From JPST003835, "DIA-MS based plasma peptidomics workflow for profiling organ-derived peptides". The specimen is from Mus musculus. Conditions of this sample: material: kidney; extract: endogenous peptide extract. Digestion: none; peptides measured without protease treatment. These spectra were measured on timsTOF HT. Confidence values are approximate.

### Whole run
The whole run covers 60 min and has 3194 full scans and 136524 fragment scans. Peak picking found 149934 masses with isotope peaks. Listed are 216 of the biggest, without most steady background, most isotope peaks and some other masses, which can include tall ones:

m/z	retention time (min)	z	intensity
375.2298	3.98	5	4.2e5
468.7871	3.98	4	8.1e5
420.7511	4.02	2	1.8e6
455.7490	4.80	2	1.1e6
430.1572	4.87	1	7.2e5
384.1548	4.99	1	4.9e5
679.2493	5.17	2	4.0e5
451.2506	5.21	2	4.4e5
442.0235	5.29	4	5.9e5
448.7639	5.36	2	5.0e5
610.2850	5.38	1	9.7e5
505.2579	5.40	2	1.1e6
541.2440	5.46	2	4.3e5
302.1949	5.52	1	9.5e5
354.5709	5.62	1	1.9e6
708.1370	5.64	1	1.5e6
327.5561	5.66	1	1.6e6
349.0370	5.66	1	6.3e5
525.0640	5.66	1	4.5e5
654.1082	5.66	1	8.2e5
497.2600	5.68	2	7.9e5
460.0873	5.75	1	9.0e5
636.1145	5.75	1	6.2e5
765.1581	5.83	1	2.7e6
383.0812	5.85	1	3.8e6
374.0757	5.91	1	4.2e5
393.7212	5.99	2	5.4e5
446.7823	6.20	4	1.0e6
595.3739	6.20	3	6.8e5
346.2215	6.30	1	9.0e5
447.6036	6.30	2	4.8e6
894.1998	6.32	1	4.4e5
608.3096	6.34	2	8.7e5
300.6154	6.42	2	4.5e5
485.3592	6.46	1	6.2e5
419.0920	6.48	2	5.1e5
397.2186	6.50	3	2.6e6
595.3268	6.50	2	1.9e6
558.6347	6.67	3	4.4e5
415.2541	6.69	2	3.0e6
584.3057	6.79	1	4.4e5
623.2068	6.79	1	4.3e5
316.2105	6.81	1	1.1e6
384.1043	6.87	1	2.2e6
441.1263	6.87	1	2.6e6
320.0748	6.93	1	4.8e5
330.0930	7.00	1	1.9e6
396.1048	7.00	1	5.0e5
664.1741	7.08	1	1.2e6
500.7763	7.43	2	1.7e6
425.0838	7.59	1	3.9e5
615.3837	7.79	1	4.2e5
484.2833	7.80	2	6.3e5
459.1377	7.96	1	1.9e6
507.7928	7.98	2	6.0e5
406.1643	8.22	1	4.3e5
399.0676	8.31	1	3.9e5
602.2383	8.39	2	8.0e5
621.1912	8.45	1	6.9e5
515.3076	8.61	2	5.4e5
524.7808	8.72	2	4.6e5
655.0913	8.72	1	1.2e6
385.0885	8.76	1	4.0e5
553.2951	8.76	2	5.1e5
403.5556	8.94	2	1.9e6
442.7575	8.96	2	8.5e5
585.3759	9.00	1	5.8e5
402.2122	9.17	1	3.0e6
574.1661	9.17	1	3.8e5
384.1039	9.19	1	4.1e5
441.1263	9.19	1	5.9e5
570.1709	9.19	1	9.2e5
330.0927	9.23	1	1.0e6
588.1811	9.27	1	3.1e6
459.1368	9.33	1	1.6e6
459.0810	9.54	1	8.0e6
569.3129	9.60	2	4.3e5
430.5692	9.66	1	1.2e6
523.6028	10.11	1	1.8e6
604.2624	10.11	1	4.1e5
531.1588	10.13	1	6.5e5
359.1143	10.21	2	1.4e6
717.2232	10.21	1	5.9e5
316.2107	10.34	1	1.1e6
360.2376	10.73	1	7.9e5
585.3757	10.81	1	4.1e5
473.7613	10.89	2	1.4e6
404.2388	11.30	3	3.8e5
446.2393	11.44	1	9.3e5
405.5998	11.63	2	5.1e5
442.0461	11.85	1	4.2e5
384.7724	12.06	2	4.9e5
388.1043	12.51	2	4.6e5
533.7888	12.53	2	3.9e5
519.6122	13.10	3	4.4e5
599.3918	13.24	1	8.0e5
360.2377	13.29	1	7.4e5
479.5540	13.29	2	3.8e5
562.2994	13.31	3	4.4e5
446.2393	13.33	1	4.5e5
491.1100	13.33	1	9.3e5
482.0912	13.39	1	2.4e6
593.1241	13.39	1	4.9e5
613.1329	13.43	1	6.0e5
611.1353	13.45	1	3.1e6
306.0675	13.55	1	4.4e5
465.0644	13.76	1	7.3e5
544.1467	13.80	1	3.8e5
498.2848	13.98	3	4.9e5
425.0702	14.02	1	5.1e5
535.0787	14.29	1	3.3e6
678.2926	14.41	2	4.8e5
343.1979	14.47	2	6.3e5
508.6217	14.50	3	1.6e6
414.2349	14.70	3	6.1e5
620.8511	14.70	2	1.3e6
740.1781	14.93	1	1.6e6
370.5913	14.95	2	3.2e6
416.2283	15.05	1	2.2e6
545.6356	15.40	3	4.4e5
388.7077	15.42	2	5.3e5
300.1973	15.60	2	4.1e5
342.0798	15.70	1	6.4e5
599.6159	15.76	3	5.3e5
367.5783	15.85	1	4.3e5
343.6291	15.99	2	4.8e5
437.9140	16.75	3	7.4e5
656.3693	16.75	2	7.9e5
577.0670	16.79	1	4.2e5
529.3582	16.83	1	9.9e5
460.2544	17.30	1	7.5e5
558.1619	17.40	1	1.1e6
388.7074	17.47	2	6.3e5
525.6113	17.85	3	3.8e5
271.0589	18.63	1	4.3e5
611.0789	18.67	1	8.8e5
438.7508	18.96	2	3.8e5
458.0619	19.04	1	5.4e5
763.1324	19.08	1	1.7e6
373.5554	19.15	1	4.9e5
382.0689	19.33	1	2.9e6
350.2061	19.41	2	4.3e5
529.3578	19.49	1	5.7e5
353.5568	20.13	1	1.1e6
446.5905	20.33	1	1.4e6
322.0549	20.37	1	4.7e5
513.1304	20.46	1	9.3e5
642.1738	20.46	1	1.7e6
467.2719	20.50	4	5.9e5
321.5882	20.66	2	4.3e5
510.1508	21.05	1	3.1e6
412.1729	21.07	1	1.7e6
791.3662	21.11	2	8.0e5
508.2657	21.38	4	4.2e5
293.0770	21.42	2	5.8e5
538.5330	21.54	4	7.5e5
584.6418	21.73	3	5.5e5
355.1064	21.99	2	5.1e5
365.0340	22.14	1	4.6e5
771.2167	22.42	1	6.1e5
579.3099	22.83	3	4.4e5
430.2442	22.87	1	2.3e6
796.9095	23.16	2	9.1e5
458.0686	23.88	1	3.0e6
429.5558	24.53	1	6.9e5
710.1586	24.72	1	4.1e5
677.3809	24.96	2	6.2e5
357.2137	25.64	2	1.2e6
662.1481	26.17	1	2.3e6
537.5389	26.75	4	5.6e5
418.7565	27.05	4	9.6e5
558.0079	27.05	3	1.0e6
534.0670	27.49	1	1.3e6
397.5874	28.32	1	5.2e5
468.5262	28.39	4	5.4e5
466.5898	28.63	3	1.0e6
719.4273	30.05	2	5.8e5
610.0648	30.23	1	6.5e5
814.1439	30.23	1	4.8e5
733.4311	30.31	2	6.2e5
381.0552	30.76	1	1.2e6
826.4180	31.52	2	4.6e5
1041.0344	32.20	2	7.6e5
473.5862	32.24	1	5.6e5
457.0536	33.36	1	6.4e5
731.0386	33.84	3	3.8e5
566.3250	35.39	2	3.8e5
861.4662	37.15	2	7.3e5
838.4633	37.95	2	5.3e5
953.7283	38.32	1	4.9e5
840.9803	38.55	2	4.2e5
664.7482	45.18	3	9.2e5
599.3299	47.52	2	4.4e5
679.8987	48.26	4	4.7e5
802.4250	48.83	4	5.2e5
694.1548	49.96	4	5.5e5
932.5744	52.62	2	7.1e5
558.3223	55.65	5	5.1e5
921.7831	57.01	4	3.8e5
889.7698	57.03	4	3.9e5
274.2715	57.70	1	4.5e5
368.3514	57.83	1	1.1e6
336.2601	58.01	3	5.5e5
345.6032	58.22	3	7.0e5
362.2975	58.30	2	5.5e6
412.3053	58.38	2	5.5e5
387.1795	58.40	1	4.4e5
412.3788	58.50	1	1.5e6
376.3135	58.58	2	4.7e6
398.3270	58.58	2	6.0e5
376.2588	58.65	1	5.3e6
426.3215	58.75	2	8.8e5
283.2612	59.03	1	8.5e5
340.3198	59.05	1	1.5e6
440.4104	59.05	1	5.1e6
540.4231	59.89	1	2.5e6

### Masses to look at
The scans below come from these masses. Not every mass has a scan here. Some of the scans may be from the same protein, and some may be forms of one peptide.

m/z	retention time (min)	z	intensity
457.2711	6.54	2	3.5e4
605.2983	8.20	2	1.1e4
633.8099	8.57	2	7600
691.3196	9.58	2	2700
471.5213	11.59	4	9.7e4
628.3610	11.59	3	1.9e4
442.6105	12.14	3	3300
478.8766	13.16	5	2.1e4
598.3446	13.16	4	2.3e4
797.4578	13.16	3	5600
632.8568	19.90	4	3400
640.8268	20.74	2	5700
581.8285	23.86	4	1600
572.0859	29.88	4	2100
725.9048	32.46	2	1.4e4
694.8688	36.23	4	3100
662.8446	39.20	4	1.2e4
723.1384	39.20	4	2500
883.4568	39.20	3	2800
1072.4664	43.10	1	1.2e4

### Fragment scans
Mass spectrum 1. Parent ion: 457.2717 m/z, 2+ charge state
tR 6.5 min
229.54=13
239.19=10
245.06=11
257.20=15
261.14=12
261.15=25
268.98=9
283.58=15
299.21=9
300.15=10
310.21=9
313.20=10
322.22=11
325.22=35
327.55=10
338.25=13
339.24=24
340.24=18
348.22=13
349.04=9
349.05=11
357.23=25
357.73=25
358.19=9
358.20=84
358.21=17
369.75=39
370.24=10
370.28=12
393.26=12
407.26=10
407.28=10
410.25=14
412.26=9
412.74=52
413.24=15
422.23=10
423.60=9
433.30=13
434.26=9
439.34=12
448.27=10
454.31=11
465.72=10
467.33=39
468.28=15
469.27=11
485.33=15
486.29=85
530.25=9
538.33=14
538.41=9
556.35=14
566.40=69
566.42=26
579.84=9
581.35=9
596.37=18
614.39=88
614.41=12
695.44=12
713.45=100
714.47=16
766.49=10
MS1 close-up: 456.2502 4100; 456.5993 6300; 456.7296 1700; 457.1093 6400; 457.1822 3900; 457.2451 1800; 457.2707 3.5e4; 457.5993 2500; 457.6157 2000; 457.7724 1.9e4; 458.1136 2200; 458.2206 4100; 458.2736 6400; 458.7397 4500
Peak labels: y(2) +LE 261.14; y(3) +P 358.20; y(4) +K 486.29; y(5) +K 614.39; y(6) +V 713.45; y(6) 2+ 357.23; b(3) +AEV 300.15; b(5) +KK 556.35; b(7) +PL 766.49; y(4)-H2O 468.28; y(4)-NH3 469.27; y(5)-H2O 596.37; y(6)-H2O 695.44; y(6)-H2O 2+ 348.22; y(7)-H2O 2+ 412.74; y(7)-NH3 2+ 413.24; b(5)-H2O 538.33; precursor-H2O 2+ 448.27; internal KKPL 467.33
Best candidate: AEVKKPLE
ID confidence: secure
Protein: Serpin H1 (Serpinh1, P19324)

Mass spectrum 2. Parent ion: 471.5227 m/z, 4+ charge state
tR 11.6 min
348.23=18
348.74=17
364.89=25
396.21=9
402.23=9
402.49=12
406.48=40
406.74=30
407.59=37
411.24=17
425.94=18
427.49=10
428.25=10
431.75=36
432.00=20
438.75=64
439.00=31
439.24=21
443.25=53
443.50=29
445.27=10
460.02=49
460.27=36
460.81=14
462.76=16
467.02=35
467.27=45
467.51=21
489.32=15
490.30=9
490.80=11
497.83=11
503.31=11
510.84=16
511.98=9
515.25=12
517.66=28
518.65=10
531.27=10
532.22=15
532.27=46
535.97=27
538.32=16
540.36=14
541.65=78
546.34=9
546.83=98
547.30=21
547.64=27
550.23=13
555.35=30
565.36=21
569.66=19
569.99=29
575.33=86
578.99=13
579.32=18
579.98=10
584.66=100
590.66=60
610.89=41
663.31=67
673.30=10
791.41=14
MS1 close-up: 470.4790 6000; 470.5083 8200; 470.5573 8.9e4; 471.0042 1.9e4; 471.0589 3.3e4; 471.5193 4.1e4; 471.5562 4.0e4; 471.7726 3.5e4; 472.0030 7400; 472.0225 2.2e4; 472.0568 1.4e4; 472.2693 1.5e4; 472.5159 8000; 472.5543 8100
Peak labels: y(4) 532.27; y(5) +M 663.31; y(6) +K 791.41; y(6) 2+ 396.21; y(15) 3+ 590.66; y(15) 4+ 443.25; b(6) 2+ 348.23; b(8) 2+ +PK 460.81; b(9) 2+ +G 489.32; b(10) 2+ +D 546.83; b(10) 3+ 364.89; b(11) 2+ +K 610.89; b(11) 3+ 407.59; b(13) 3+ +MR 503.31; b(14) 3+ +D 541.65; b(15) 3+ +E 584.66; y(4)-NH3 515.25; b(10)-NH3 2+ 538.32; precursor-H2O 4+ 467.02; precursor-NH3 4+ 467.27; internal DKMR 531.27; internal MRDE 532.22; y(15) 4+ M+1 443.50; precursor-NH3 4+ M+1 467.51
Best candidate: IGRLVRPKGDKMRDEL
ID confidence: secure
Protein: Serpin H1 (Serpinh1, P19324)

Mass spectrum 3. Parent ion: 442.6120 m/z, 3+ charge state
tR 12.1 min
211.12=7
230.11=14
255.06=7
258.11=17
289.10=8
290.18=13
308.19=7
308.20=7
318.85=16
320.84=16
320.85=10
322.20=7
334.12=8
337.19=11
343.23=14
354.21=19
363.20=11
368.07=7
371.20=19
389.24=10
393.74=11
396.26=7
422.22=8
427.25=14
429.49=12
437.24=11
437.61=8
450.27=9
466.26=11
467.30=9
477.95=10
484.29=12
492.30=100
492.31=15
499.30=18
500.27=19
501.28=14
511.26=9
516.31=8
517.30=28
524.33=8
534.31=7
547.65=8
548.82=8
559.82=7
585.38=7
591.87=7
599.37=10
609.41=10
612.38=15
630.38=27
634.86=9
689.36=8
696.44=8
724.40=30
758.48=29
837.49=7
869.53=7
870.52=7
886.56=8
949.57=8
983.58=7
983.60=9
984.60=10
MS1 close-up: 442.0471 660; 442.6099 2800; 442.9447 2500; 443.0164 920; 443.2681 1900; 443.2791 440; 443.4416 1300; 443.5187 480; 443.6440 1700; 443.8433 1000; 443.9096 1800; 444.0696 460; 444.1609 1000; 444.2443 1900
Peak labels: y(3) +ELK 389.24; y(4) +Q 517.30; y(5) +I 630.38; y(6) +K 758.48; y(8) +PQ 983.58; y(8) 2+ 492.30; y(10) 2+ +TL 599.37; b(3) +KTL 343.23; b(6) +PQK 696.44; y(4)-NH3 500.27; y(5)-H2O 612.38; b(7)-H2O 2+ 396.26; internal PQK 354.21; internal LPQK 467.30; internal PQKIQE 724.40
Best candidate: KTLPQKIQELK
ID confidence: secure
Protein: Acylcarnitine hydrolase (Ces2c, Q91WG0) (or a close relative)

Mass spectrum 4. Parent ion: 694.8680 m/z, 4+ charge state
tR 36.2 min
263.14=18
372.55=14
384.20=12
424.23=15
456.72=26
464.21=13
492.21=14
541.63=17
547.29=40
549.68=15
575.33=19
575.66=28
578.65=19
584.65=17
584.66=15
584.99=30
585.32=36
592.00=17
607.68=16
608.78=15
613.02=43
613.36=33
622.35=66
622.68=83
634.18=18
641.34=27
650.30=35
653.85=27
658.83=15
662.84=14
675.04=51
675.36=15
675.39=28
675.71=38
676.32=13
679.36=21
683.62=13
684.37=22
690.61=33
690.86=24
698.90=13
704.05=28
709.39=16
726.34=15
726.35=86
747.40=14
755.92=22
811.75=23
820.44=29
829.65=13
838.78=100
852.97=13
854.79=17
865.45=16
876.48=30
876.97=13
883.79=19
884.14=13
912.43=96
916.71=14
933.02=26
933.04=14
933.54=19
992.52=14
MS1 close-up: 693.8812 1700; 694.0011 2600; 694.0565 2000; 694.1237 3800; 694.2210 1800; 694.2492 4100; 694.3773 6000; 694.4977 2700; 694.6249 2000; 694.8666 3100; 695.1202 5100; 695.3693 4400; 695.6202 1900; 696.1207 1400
Peak labels: y(2) +PF 263.14; y(6) 726.35; y(7) +W 912.43; y(7) 2+ 456.72; y(20) 3+ 811.75; y(22) 4+ +SK 662.84; b(15) 2+ 876.48; b(15) 3+ 584.65; b(16) 2+ +L 933.02; b(16) 3+ 622.35; b(17) 3+ +W 684.37; b(21) 3+ 838.78; precursor-NH3 4+ 690.61; internal GYKD 464.21; b(15) 3+ M+1 584.99; b(15) 3+ M+2 585.32; b(16) 3+ M+1 622.68; precursor-NH3 4+ M+1 690.86
Best candidate: KSKSSMFQTRSLKELLWGYKDPF
ID confidence: uncertain
Protein: Platelet glycoprotein 4 (Cd36, Q08857), if the peptide is right

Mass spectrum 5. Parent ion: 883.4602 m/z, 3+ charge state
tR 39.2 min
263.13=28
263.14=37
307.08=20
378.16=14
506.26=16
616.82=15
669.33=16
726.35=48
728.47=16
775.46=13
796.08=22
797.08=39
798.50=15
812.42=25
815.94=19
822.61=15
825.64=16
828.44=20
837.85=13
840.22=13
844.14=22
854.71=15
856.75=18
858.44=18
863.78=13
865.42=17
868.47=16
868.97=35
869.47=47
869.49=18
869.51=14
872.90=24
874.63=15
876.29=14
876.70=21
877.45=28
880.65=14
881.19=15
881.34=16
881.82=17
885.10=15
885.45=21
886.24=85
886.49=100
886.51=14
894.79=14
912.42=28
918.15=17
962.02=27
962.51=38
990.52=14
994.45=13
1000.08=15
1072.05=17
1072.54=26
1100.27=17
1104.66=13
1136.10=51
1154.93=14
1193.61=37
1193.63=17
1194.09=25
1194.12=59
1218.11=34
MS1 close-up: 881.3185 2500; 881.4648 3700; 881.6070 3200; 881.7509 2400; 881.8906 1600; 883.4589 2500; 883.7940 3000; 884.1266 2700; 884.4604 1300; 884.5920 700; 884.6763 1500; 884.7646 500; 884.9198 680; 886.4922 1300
Peak labels: y(2) +PF 263.14; y(3) +D 378.16; y(4) +K 506.26; y(5) +Y 669.33; y(6) +G 726.35; y(7) +W 912.42; b(14) 2+ 812.42; b(15) 2+ +L 868.97; b(16) 2+ +W 962.02; b(17) 2+ +G 990.52; b(18) 2+ +Y 1072.05; b(19) 2+ +K 1136.10; b(20) 2+ +D 1193.61; precursor-H2O 3+ 877.45; b(15) 2+ M+1 869.47; b(16) 2+ M+1 962.51; b(18) 2+ M+1 1072.54; b(20) 2+ M+1 1194.12
Best candidate: SKSSMFQTRSLKELLWGYKDPF
ID confidence: probable
Protein: Platelet glycoprotein 4 (Cd36, Q08857)

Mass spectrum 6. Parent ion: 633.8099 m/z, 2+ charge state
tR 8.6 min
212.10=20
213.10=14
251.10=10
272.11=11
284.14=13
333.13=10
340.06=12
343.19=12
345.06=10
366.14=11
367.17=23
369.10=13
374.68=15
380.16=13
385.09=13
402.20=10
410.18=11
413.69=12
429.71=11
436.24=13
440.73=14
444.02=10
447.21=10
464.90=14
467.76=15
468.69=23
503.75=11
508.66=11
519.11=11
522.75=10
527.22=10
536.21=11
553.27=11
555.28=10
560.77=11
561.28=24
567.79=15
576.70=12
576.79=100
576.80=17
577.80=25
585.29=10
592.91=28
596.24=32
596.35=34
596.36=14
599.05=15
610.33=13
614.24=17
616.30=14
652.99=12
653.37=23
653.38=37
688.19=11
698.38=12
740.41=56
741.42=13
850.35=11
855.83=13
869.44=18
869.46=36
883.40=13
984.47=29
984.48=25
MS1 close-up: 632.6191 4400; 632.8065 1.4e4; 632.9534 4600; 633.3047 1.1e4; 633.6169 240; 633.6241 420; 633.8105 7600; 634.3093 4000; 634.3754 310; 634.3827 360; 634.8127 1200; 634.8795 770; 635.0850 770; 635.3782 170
Peak labels: y(3) +PVQ 343.19; y(5) +PR 596.35; y(6) +G 653.38; y(7) +S 740.41; y(8) +E 869.44; y(9) +D 984.47; y(11) 2+ +PA 576.79; b(3) +GGP 212.10; b(6) +ADE 527.22; b(7) +S 614.24; b(12) 2+ 560.77; y(11)-H2O 2+ 567.79; b(5)-H2O 380.16; b(7)-H2O 596.24
Best candidate: GGPADESGPRPVQ
ID confidence: secure
Protein: MAPK regulated corepressor interacting protein 2 (Mcrip2, Q9CQB2)

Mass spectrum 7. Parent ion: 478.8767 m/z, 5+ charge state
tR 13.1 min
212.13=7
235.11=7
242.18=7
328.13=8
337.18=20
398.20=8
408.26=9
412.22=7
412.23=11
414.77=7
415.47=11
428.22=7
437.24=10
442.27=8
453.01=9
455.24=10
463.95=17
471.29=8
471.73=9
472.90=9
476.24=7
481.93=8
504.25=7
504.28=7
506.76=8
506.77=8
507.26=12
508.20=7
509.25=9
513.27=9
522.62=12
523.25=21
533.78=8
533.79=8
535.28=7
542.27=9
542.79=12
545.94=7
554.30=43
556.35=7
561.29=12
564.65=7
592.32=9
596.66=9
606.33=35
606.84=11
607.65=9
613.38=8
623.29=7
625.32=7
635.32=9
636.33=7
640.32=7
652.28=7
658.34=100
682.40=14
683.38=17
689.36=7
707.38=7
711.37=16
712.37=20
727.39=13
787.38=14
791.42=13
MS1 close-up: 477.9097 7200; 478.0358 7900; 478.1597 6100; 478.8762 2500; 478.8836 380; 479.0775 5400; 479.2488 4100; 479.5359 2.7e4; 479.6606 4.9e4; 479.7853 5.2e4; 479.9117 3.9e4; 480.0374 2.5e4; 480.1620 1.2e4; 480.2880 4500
Peak labels: y(4) 554.30; y(5) +K 682.40; y(8) 2+ +SQD 506.76; y(9) 2+ +A 542.27; y(10) 2+ +K 606.33; y(12) 2+ +EL 727.39; y(13) 2+ +Q 791.42; y(17) 3+ 683.38; b(4)-NH3 2+ 212.13; internal ELKA 442.27
Best candidate: KTLPQKIQELKASQDKHREL
ID confidence: probable
Protein: Acylcarnitine hydrolase (Ces2c, Q91WG0)

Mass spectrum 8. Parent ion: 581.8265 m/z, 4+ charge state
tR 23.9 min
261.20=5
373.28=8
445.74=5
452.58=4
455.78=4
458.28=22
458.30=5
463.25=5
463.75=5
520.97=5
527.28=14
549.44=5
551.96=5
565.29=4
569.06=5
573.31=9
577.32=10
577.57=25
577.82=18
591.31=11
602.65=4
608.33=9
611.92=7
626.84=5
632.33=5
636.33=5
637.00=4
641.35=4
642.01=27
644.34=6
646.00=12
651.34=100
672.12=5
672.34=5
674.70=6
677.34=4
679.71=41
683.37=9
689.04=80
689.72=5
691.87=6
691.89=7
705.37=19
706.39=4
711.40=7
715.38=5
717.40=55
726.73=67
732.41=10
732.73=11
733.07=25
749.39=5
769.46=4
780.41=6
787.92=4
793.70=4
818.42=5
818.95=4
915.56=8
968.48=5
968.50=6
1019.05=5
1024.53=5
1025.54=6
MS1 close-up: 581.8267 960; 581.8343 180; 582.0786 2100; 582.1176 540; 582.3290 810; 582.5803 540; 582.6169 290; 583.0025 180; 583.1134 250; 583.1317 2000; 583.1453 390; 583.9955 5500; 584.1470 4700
Peak labels: y(3) +LLK 373.28; y(8) 915.56; y(8) 2+ 458.28; b(8) 2+ 463.25; b(9) 2+ +Q 527.28; b(10) 2+ +Q 591.31; b(12) 2+ +VE 705.37; b(16) 3+ 608.33; b(17) 3+ +E 651.34; b(18) 3+ +L 689.04; b(19) 3+ +L 726.73; y(12)-NH3 2+ 691.89; b(7)-NH3 780.41; b(11)-NH3 2+ 632.33; b(14)-NH3 2+ 818.42; b(18)-NH3 2+ 1024.53; precursor-H2O 4+ 577.32; precursor-NH3 4+ 577.57; b(8) 2+ M+1 463.75
Best candidate: QRRTGPTQQQVESRLGELLK
ID confidence: probable
Protein: MAPK regulated corepressor interacting protein 2 (Mcrip2, Q9CQB2)

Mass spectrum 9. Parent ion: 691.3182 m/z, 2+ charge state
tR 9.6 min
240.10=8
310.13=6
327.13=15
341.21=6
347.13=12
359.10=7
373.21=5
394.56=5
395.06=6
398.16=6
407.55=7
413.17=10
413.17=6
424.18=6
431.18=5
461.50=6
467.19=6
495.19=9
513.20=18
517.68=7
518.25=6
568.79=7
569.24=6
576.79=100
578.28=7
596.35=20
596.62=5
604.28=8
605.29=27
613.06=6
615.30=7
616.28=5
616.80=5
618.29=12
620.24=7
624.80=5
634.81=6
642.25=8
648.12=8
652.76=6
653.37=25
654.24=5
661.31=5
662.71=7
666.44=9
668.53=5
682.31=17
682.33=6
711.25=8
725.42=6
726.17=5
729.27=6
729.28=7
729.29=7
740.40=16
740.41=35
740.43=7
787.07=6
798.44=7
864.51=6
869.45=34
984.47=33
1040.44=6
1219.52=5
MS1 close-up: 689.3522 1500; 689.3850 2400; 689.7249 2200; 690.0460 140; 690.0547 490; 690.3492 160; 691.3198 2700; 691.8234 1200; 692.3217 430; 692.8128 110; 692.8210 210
Against scan 6, the neutral mass is about 115.02 Da heavier. The peaks in common include that scan's y(5), y(6), y(7), y(8), y(9) and y(11) 2+. Shifted by that mass, divided by the ion's charge: scan 6's b(3) to 327.13 (b(4) here), b(6) to 642.25 (b(7) here), b(7) to 729.27 (b(8) here), b(12) 2+ to 618.29 (b(13) 2+ here).
Peak labels: y(5) 596.35; y(6) +G 653.37; y(7) +S 740.41; y(8) +E 869.45; y(9) +D 984.47; y(11) 2+ +PA 576.79; y(12) 2+ +G 605.29; b(4) 327.13; b(5) +A 398.16; b(6) +D 513.20; b(7) +E 642.25; b(8) +S 729.27; b(13) 2+ 618.29; y(13)-H2O 2+ 624.80; b(6)-H2O 495.19; b(8)-H2O 711.25; precursor-H2O 2+ 682.31; internal PADE 413.17
Best candidate: DGGPADESGPRPVQ
ID confidence: secure
Protein: MAPK regulated corepressor interacting protein 2 (Mcrip2, Q9CQB2)

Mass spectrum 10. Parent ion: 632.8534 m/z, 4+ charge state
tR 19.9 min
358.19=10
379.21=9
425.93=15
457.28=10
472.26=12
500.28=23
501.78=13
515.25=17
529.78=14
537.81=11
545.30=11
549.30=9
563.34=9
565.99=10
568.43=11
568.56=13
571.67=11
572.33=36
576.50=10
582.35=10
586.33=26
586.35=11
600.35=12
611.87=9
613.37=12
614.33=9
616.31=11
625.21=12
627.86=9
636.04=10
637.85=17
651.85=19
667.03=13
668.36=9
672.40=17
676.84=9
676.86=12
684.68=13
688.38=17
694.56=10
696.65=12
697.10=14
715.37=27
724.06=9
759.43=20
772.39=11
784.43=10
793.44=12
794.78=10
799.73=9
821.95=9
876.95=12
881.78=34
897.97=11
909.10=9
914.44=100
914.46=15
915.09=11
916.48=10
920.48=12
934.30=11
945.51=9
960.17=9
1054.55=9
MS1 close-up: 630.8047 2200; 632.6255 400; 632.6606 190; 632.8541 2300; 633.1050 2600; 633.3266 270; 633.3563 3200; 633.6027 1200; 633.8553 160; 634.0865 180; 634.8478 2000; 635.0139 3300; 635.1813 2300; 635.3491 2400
Peak labels: y(6) 672.40; y(7) +S 759.43; b(5) 515.25; b(6) +T 616.31; b(7) +V 715.37; b(7) 2+ 358.19; b(11) 2+ 529.78; b(12) 2+ +I 586.33; b(13) 2+ +M 651.85; b(21) 3+ 724.06; b(23) 3+ +VL 794.78; y(9)-NH3 2+ 500.28; y(15)-NH3 2+ 784.43; b(18)-NH3 2+ 920.48
Best candidate: RSAAETVTKGGIMLPEKSQGKVLQ
ID confidence: probable
Protein: 10 kDa heat shock protein, mitochondrial (Hspe1, Q64433)

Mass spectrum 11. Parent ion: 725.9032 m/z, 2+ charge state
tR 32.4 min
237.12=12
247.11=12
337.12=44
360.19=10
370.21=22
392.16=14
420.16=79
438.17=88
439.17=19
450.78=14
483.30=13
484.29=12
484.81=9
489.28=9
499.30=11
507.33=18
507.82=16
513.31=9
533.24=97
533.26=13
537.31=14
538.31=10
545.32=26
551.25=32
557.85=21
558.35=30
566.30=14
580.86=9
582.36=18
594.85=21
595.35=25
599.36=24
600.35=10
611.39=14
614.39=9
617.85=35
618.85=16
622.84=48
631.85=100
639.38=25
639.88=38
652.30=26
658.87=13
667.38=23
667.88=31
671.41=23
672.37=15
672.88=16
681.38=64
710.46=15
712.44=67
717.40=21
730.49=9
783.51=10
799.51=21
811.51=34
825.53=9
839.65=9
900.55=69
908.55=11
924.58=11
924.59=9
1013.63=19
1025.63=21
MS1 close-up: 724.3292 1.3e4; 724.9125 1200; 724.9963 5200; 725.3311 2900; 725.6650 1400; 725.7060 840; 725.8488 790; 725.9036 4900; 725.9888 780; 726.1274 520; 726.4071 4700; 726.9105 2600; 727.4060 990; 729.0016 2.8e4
Peak labels: y(6) 614.39; y(7) +G 671.41; y(8) +K 799.51; y(9) +T 900.55; y(9) 2+ 450.78; y(10) +I 1013.63; y(10) 2+ 507.33; y(11) 2+ +T 557.85; y(12) 2+ +Y 639.38; b(2) +(ac)-MY 337.12; b(3) +T 438.17; b(4) +I 551.25; b(5) +T 652.30; b(11) 2+ 631.85; b(12) 2+ +V 681.38; b(3)-H2O 420.16; b(4)-H2O 533.24; b(10)-H2O 2+ 566.30; b(11)-H2O 2+ 622.84; b(12)-H2O 2+ 672.37; b(12)-NH3 2+ 672.88; internal KGPS 370.21; y(12) 2+ M+1 639.88
Best candidate: (ac)-MYTITKGPSKLVA
ID confidence: secure
Protein: MAPK regulated corepressor interacting protein 2 (Mcrip2, Q9CQB2)

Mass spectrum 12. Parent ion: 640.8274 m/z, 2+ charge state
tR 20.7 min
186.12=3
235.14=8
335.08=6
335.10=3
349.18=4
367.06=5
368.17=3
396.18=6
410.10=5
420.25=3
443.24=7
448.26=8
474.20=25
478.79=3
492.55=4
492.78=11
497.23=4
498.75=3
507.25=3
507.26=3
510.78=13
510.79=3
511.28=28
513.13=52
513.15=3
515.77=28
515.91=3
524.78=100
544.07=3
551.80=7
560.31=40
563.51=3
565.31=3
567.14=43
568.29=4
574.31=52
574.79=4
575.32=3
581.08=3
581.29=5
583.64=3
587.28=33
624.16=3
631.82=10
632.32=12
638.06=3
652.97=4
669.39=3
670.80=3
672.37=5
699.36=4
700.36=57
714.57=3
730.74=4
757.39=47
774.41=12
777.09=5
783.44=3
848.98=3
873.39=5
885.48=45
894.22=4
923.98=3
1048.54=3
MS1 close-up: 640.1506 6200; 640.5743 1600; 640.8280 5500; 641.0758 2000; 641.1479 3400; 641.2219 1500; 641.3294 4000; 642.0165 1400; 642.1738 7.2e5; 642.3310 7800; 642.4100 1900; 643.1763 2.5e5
Peak labels: y(3) +YVD 396.18; y(5) +GK 581.29; b(4) 474.20; b(5) +I 587.28; b(6) +L 700.36; b(7) +G 757.39; b(8) +K 885.48; b(8) 2+ 443.24; b(9) +Y 1048.54; b(9) 2+ 524.78; b(10) 2+ +V 574.31; y(4)-NH3 507.25; b(9)-H2O 2+ 515.77; b(10)-H2O 2+ 565.31; a(6) 672.37; precursor-H2O 2+ 631.82; precursor-NH3 2+ 632.32; internal GKY 349.18; internal GKYV 448.26
Best candidate: RDSDILGKYVD
ID confidence: secure
Protein: 10 kDa heat shock protein, mitochondrial (Hspe1, Q64433)

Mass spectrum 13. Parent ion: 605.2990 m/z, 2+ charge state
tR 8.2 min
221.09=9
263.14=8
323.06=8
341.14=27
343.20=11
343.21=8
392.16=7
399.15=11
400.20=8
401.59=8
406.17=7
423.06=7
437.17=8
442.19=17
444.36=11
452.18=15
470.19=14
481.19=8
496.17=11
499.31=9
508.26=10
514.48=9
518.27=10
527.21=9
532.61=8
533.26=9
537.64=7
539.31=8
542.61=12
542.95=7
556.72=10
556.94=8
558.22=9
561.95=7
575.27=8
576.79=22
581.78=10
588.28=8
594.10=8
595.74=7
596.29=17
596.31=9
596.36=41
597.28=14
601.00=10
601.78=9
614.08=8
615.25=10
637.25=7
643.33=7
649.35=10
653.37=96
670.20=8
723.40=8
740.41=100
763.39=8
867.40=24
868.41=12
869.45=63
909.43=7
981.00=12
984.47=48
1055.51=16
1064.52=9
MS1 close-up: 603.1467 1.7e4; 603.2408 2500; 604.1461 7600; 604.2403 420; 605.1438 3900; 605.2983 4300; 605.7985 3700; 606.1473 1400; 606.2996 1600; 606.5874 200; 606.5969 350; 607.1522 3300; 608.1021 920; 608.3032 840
Compared with scan 6, the neutral mass is about 57.02 Da lighter. Recurring here: scan 6's y(3), y(5), y(6), y(7), y(8), y(9) and y(11) 2+. Shifted by that mass: that scan's b(6) to 470.19 (b(5) here).
Peak labels: y(3) +PVQ 343.20; y(4) +R 499.31; y(5) +P 596.36; y(6) +G 653.37; y(7) +S 740.41; y(8) +E 869.45; y(9) +D 984.47; y(10) +A 1055.51; y(11) 2+ +P 576.79; b(4) 341.14; b(5) +E 470.19; b(9) 867.40; b(5)-H2O 452.18; a(5) 442.19; precursor-H2O 2+ 596.29
Best candidate: GPADESGPRPVQ
ID confidence: secure
Protein: MAPK regulated corepressor interacting protein 2 (Mcrip2, Q9CQB2)

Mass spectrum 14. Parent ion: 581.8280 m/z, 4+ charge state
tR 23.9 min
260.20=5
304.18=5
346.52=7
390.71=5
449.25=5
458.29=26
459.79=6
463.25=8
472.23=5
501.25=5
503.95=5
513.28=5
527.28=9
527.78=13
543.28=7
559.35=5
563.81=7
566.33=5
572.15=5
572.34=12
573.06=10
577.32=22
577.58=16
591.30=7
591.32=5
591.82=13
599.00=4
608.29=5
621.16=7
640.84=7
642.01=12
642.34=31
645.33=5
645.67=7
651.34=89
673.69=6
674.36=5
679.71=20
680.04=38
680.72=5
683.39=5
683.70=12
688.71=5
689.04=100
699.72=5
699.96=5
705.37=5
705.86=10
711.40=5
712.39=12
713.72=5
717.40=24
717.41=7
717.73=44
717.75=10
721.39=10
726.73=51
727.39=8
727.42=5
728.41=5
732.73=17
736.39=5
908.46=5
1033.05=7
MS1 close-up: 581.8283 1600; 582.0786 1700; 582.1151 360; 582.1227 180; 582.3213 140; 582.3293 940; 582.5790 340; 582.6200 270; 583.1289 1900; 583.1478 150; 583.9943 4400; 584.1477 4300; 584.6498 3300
Same precursor as scan 8 and at about the same time. Shared peaks include scan 8's b(8) 2+, b(9) 2+, b(10) 2+, b(12) 2+, b(17) 3+, b(18) 3+, b(19) 3+ and y(8) 2+.
Peak labels: y(2) +LK 260.20; y(5) +GEL 559.35; y(8) 2+ +SRL 458.29; y(10) 2+ +VE 572.34; y(18) 3+ 680.72; y(19) 3+ +R 732.73; b(8) 2+ 463.25; b(9) 2+ +Q 527.28; b(10) 2+ +Q 591.30; b(11) 2+ +V 640.84; b(12) 2+ +E 705.37; b(17) 3+ 651.34; b(18) 2+ +L 1033.05; b(18) 3+ 689.04; b(19) 3+ +L 726.73; b(7)-NH3 2+ 390.71; b(8)-NH3 908.46; precursor-H2O 4+ 577.32; precursor-NH3 4+ 577.58
Best candidate: QRRTGPTQQQVESRLGELLK
ID confidence: secure
Protein: MAPK regulated corepressor interacting protein 2 (Mcrip2, Q9CQB2)

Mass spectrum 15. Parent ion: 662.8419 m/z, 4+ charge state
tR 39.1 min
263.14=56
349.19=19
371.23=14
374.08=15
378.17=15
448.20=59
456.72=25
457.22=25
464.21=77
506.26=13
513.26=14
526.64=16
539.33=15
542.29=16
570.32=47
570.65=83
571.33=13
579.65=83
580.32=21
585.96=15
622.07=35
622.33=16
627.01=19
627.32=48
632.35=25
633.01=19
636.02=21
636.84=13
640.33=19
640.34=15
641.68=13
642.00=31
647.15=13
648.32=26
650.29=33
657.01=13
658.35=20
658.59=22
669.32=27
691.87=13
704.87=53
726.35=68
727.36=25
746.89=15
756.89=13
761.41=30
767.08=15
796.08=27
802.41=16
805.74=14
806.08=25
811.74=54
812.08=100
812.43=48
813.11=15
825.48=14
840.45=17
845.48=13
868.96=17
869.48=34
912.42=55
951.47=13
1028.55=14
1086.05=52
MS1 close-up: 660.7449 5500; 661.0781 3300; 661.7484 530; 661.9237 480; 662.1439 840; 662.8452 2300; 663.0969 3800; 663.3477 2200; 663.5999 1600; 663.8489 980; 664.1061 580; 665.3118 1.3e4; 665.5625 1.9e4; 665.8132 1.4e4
The same neutral mass as scan 5, in a different charge state and at about the same time. The peaks in common include that scan's b(14) 2+, b(15) 2+, y(2), y(3), y(4), y(5), y(6) and y(7).
Peak labels: y(2) +PF 263.14; y(3) +D 378.17; y(4) +K 506.26; y(5) +Y 669.32; y(6) +G 726.35; y(7) +W 912.42; y(7) 2+ 456.72; y(8) 2+ +L 513.26; y(20) 3+ 811.74; b(11) 2+ 627.32; b(14) 2+ +KEL 812.43; b(15) 2+ +L 868.96; b(15) 3+ 579.65; b(16) 3+ +W 641.68; b(20) 3+ 796.08; y(7)-NH3 2+ 448.20; b(6)-H2O 650.29; b(13)-H2O 2+ 746.89; precursor-H2O 4+ 658.35; precursor-NH3 4+ 658.59; internal GYK 349.19; internal LKE 371.23; internal GYKD 464.21; y(20) 3+ M+1 812.08
Best candidate: SKSSMFQTRSLKELLWGYKDPF
ID confidence: probable
Protein: Platelet glycoprotein 4 (Cd36, Q08857)

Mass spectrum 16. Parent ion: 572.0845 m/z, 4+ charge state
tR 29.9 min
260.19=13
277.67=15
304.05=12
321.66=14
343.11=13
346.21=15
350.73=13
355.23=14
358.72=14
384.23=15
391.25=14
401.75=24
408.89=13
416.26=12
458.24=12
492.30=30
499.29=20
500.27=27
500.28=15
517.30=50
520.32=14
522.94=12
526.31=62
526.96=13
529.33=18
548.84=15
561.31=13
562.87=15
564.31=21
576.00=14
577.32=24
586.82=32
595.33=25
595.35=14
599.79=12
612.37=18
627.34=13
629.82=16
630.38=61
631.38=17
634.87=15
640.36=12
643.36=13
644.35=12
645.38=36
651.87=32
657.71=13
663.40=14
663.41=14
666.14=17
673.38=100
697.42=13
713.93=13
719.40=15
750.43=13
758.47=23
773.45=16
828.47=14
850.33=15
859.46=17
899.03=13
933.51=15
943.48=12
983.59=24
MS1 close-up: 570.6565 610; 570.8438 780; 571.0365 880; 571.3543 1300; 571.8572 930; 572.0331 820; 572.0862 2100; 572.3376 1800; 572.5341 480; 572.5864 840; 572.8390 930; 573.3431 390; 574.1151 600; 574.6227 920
Compared with scan 3, the neutral mass is about 959.49 Da heavier. Recurring here: scan 3's y(4), y(5), y(6), y(8) and y(8) 2+.
Peak labels: y(2) +LK 260.19; y(4) +QE 517.30; y(5) +I 630.38; y(6) +K 758.47; y(8) +PQ 983.59; y(8) 2+ 492.30; y(9) 2+ +L 548.84; y(11) 2+ +KT 663.41; y(12) 2+ +T 713.93; b(5) 526.31; b(6) +F 673.38; b(7) +W 859.46; b(10) 2+ +TKT 595.33; b(11) 2+ +L 651.87; b(14) 2+ +PQK 828.47; y(4)-H2O 499.29; y(4)-NH3 500.27; y(5)-H2O 612.37; b(8)-NH3 943.48; b(10)-NH3 2+ 586.82; b(11)-NH3 2+ 643.36; a(6) 645.38
Best candidate: AGRLQFWTKTLPQKIQELK
ID confidence: secure
Protein: Acylcarnitine hydrolase (Ces2c, Q91WG0)

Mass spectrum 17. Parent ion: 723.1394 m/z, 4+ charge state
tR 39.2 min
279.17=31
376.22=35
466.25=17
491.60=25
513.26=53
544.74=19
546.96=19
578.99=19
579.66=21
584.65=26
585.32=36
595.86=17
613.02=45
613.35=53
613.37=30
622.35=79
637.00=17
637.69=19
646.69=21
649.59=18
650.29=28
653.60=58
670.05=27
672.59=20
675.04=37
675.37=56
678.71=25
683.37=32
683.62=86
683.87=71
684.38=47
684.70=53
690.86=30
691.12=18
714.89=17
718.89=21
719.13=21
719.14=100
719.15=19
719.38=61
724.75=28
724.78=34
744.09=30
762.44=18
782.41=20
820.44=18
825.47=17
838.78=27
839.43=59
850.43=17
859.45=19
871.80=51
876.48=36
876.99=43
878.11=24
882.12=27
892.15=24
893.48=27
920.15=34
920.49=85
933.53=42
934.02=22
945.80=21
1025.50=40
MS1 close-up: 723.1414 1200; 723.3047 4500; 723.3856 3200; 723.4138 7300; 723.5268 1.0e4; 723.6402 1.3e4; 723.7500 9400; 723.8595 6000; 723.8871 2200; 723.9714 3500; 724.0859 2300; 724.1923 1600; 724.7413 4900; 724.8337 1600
Peak labels: y(2) +FL 279.17; y(3) +P 376.22; y(6) +YKD 782.41; y(7) +G 839.43; y(11) 2+ 690.86; y(20) 3+ 820.44; y(22) 3+ +KS 892.15; y(23) 4+ +S 691.12; b(9) 1025.50; b(9) 2+ 513.26; b(14) 3+ 546.96; b(15) 2+ +L 876.48; b(15) 3+ 584.65; b(16) 3+ +L 622.35; b(17) 3+ +W 684.38; b(21) 3+ 838.78; b(23) 3+ +PF 920.15; precursor-NH3 4+ 718.89; precursor-NH3 4+ M+1 719.15; b(23) 3+ M+1 920.49
Best candidate: KSKSSMFQTRSLKELLWGYKDPFL
ID confidence: secure
Protein: Platelet glycoprotein 4 (Cd36, Q08857)

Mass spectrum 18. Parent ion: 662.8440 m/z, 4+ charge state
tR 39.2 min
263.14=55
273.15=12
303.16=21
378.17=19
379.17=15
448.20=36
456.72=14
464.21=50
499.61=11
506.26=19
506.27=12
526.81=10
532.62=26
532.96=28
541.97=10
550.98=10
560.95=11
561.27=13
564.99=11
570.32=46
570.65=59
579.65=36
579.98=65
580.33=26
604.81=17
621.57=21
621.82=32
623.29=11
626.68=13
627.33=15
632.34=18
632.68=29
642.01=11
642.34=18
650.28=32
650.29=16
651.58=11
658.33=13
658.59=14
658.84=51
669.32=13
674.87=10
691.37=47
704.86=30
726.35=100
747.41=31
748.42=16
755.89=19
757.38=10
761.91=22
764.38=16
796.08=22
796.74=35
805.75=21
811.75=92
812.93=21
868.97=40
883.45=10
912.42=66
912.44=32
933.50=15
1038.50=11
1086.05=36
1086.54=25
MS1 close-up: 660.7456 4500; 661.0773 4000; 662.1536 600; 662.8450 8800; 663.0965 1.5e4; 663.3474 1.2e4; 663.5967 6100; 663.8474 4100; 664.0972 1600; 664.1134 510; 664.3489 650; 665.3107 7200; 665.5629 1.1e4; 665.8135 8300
Same precursor as scan 15 and at about the same time. The peaks in common include scan 15's y(2), y(3), y(4), y(5), y(6), y(7), y(7) 2+ and y(20) 3+.
Peak labels: y(2) +PF 263.14; y(3) +D 378.17; y(4) +K 506.26; y(5) +Y 669.32; y(6) +G 726.35; y(7) +W 912.42; y(7) 2+ 456.72; y(13) 3+ 532.62; y(20) 3+ 811.75; b(3) +SKS 303.16; b(11) 2+ 627.33; b(12) 2+ +K 691.37; b(13) 2+ +E 755.89; b(15) 2+ +LL 868.97; b(15) 3+ 579.65; b(20) 3+ 796.08; y(7)-NH3 2+ 448.20; b(6)-H2O 650.29; precursor-H2O 4+ 658.33; precursor-NH3 4+ 658.59; internal GYKD 464.21; y(13) 3+ M+1 532.96
Best candidate: SKSSMFQTRSLKELLWGYKDPF
ID confidence: secure
Protein: Platelet glycoprotein 4 (Cd36, Q08857)

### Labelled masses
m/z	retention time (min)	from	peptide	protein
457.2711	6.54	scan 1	AEVKKPLE	Serpinh1
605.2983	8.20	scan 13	GPADESGPRPVQ	Mcrip2
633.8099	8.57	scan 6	GGPADESGPRPVQ	Mcrip2
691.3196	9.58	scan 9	DGGPADESGPRPVQ	Mcrip2
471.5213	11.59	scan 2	IGRLVRPKGDKMRDEL	Serpinh1
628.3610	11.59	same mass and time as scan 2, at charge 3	IGRLVRPKGDKMRDEL	Serpinh1
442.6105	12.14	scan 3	KTLPQKIQELK	Ces2c (or a close relative)
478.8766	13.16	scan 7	KTLPQKIQELKASQDKHREL	Ces2c
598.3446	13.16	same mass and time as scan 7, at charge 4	KTLPQKIQELKASQDKHREL	Ces2c
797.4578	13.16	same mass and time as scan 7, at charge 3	KTLPQKIQELKASQDKHREL	Ces2c
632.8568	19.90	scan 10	RSAAETVTKGGIMLPEKSQGKVLQ	Hspe1
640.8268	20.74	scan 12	RDSDILGKYVD	Hspe1
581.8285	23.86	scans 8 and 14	QRRTGPTQQQVESRLGELLK	Mcrip2
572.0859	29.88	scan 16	AGRLQFWTKTLPQKIQELK	Ces2c
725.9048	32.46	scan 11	(ac)-MYTITKGPSKLVA	Mcrip2
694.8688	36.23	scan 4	KSKSSMFQTRSLKELLWGYKDPF (uncertain)	Cd36, if the peptide is right
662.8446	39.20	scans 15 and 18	SKSSMFQTRSLKELLWGYKDPF	Cd36
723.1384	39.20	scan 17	KSKSSMFQTRSLKELLWGYKDPFL	Cd36
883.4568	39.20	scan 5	SKSSMFQTRSLKELLWGYKDPF	Cd36
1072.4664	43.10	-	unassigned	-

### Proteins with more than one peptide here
- Scans 1 and 2: 2 peptides of Serpin H1 (Serpinh1, P19324). These scans cover residues 18-25 and 402-417 of its 417 residues.
- Scans 3, 7 and 16: 3 peptides of Acylcarnitine hydrolase (Ces2c, Q91WG0). These scans cover residues 534-561 of its 561 residues. 1 of the peptides could also come from a close relative.
- Scans 5, 15, 17 and 18: 2 peptides of Platelet glycoprotein 4 (Cd36, Q08857). These scans cover residues 164-187 of its 472 residues. Scan 4 may belong here too.
- Scans 6, 8, 9, 11, 13 and 14: 5 peptides of MAPK regulated corepressor interacting protein 2 (Mcrip2, Q9CQB2). These scans cover residues 1-33 and 113-126 of its 160 residues.
- Scans 10 and 12: 2 peptides of 10 kDa heat shock protein, mitochondrial (Hspe1, Q64433). These scans cover residues 20-43 and 92-102 of its 102 residues.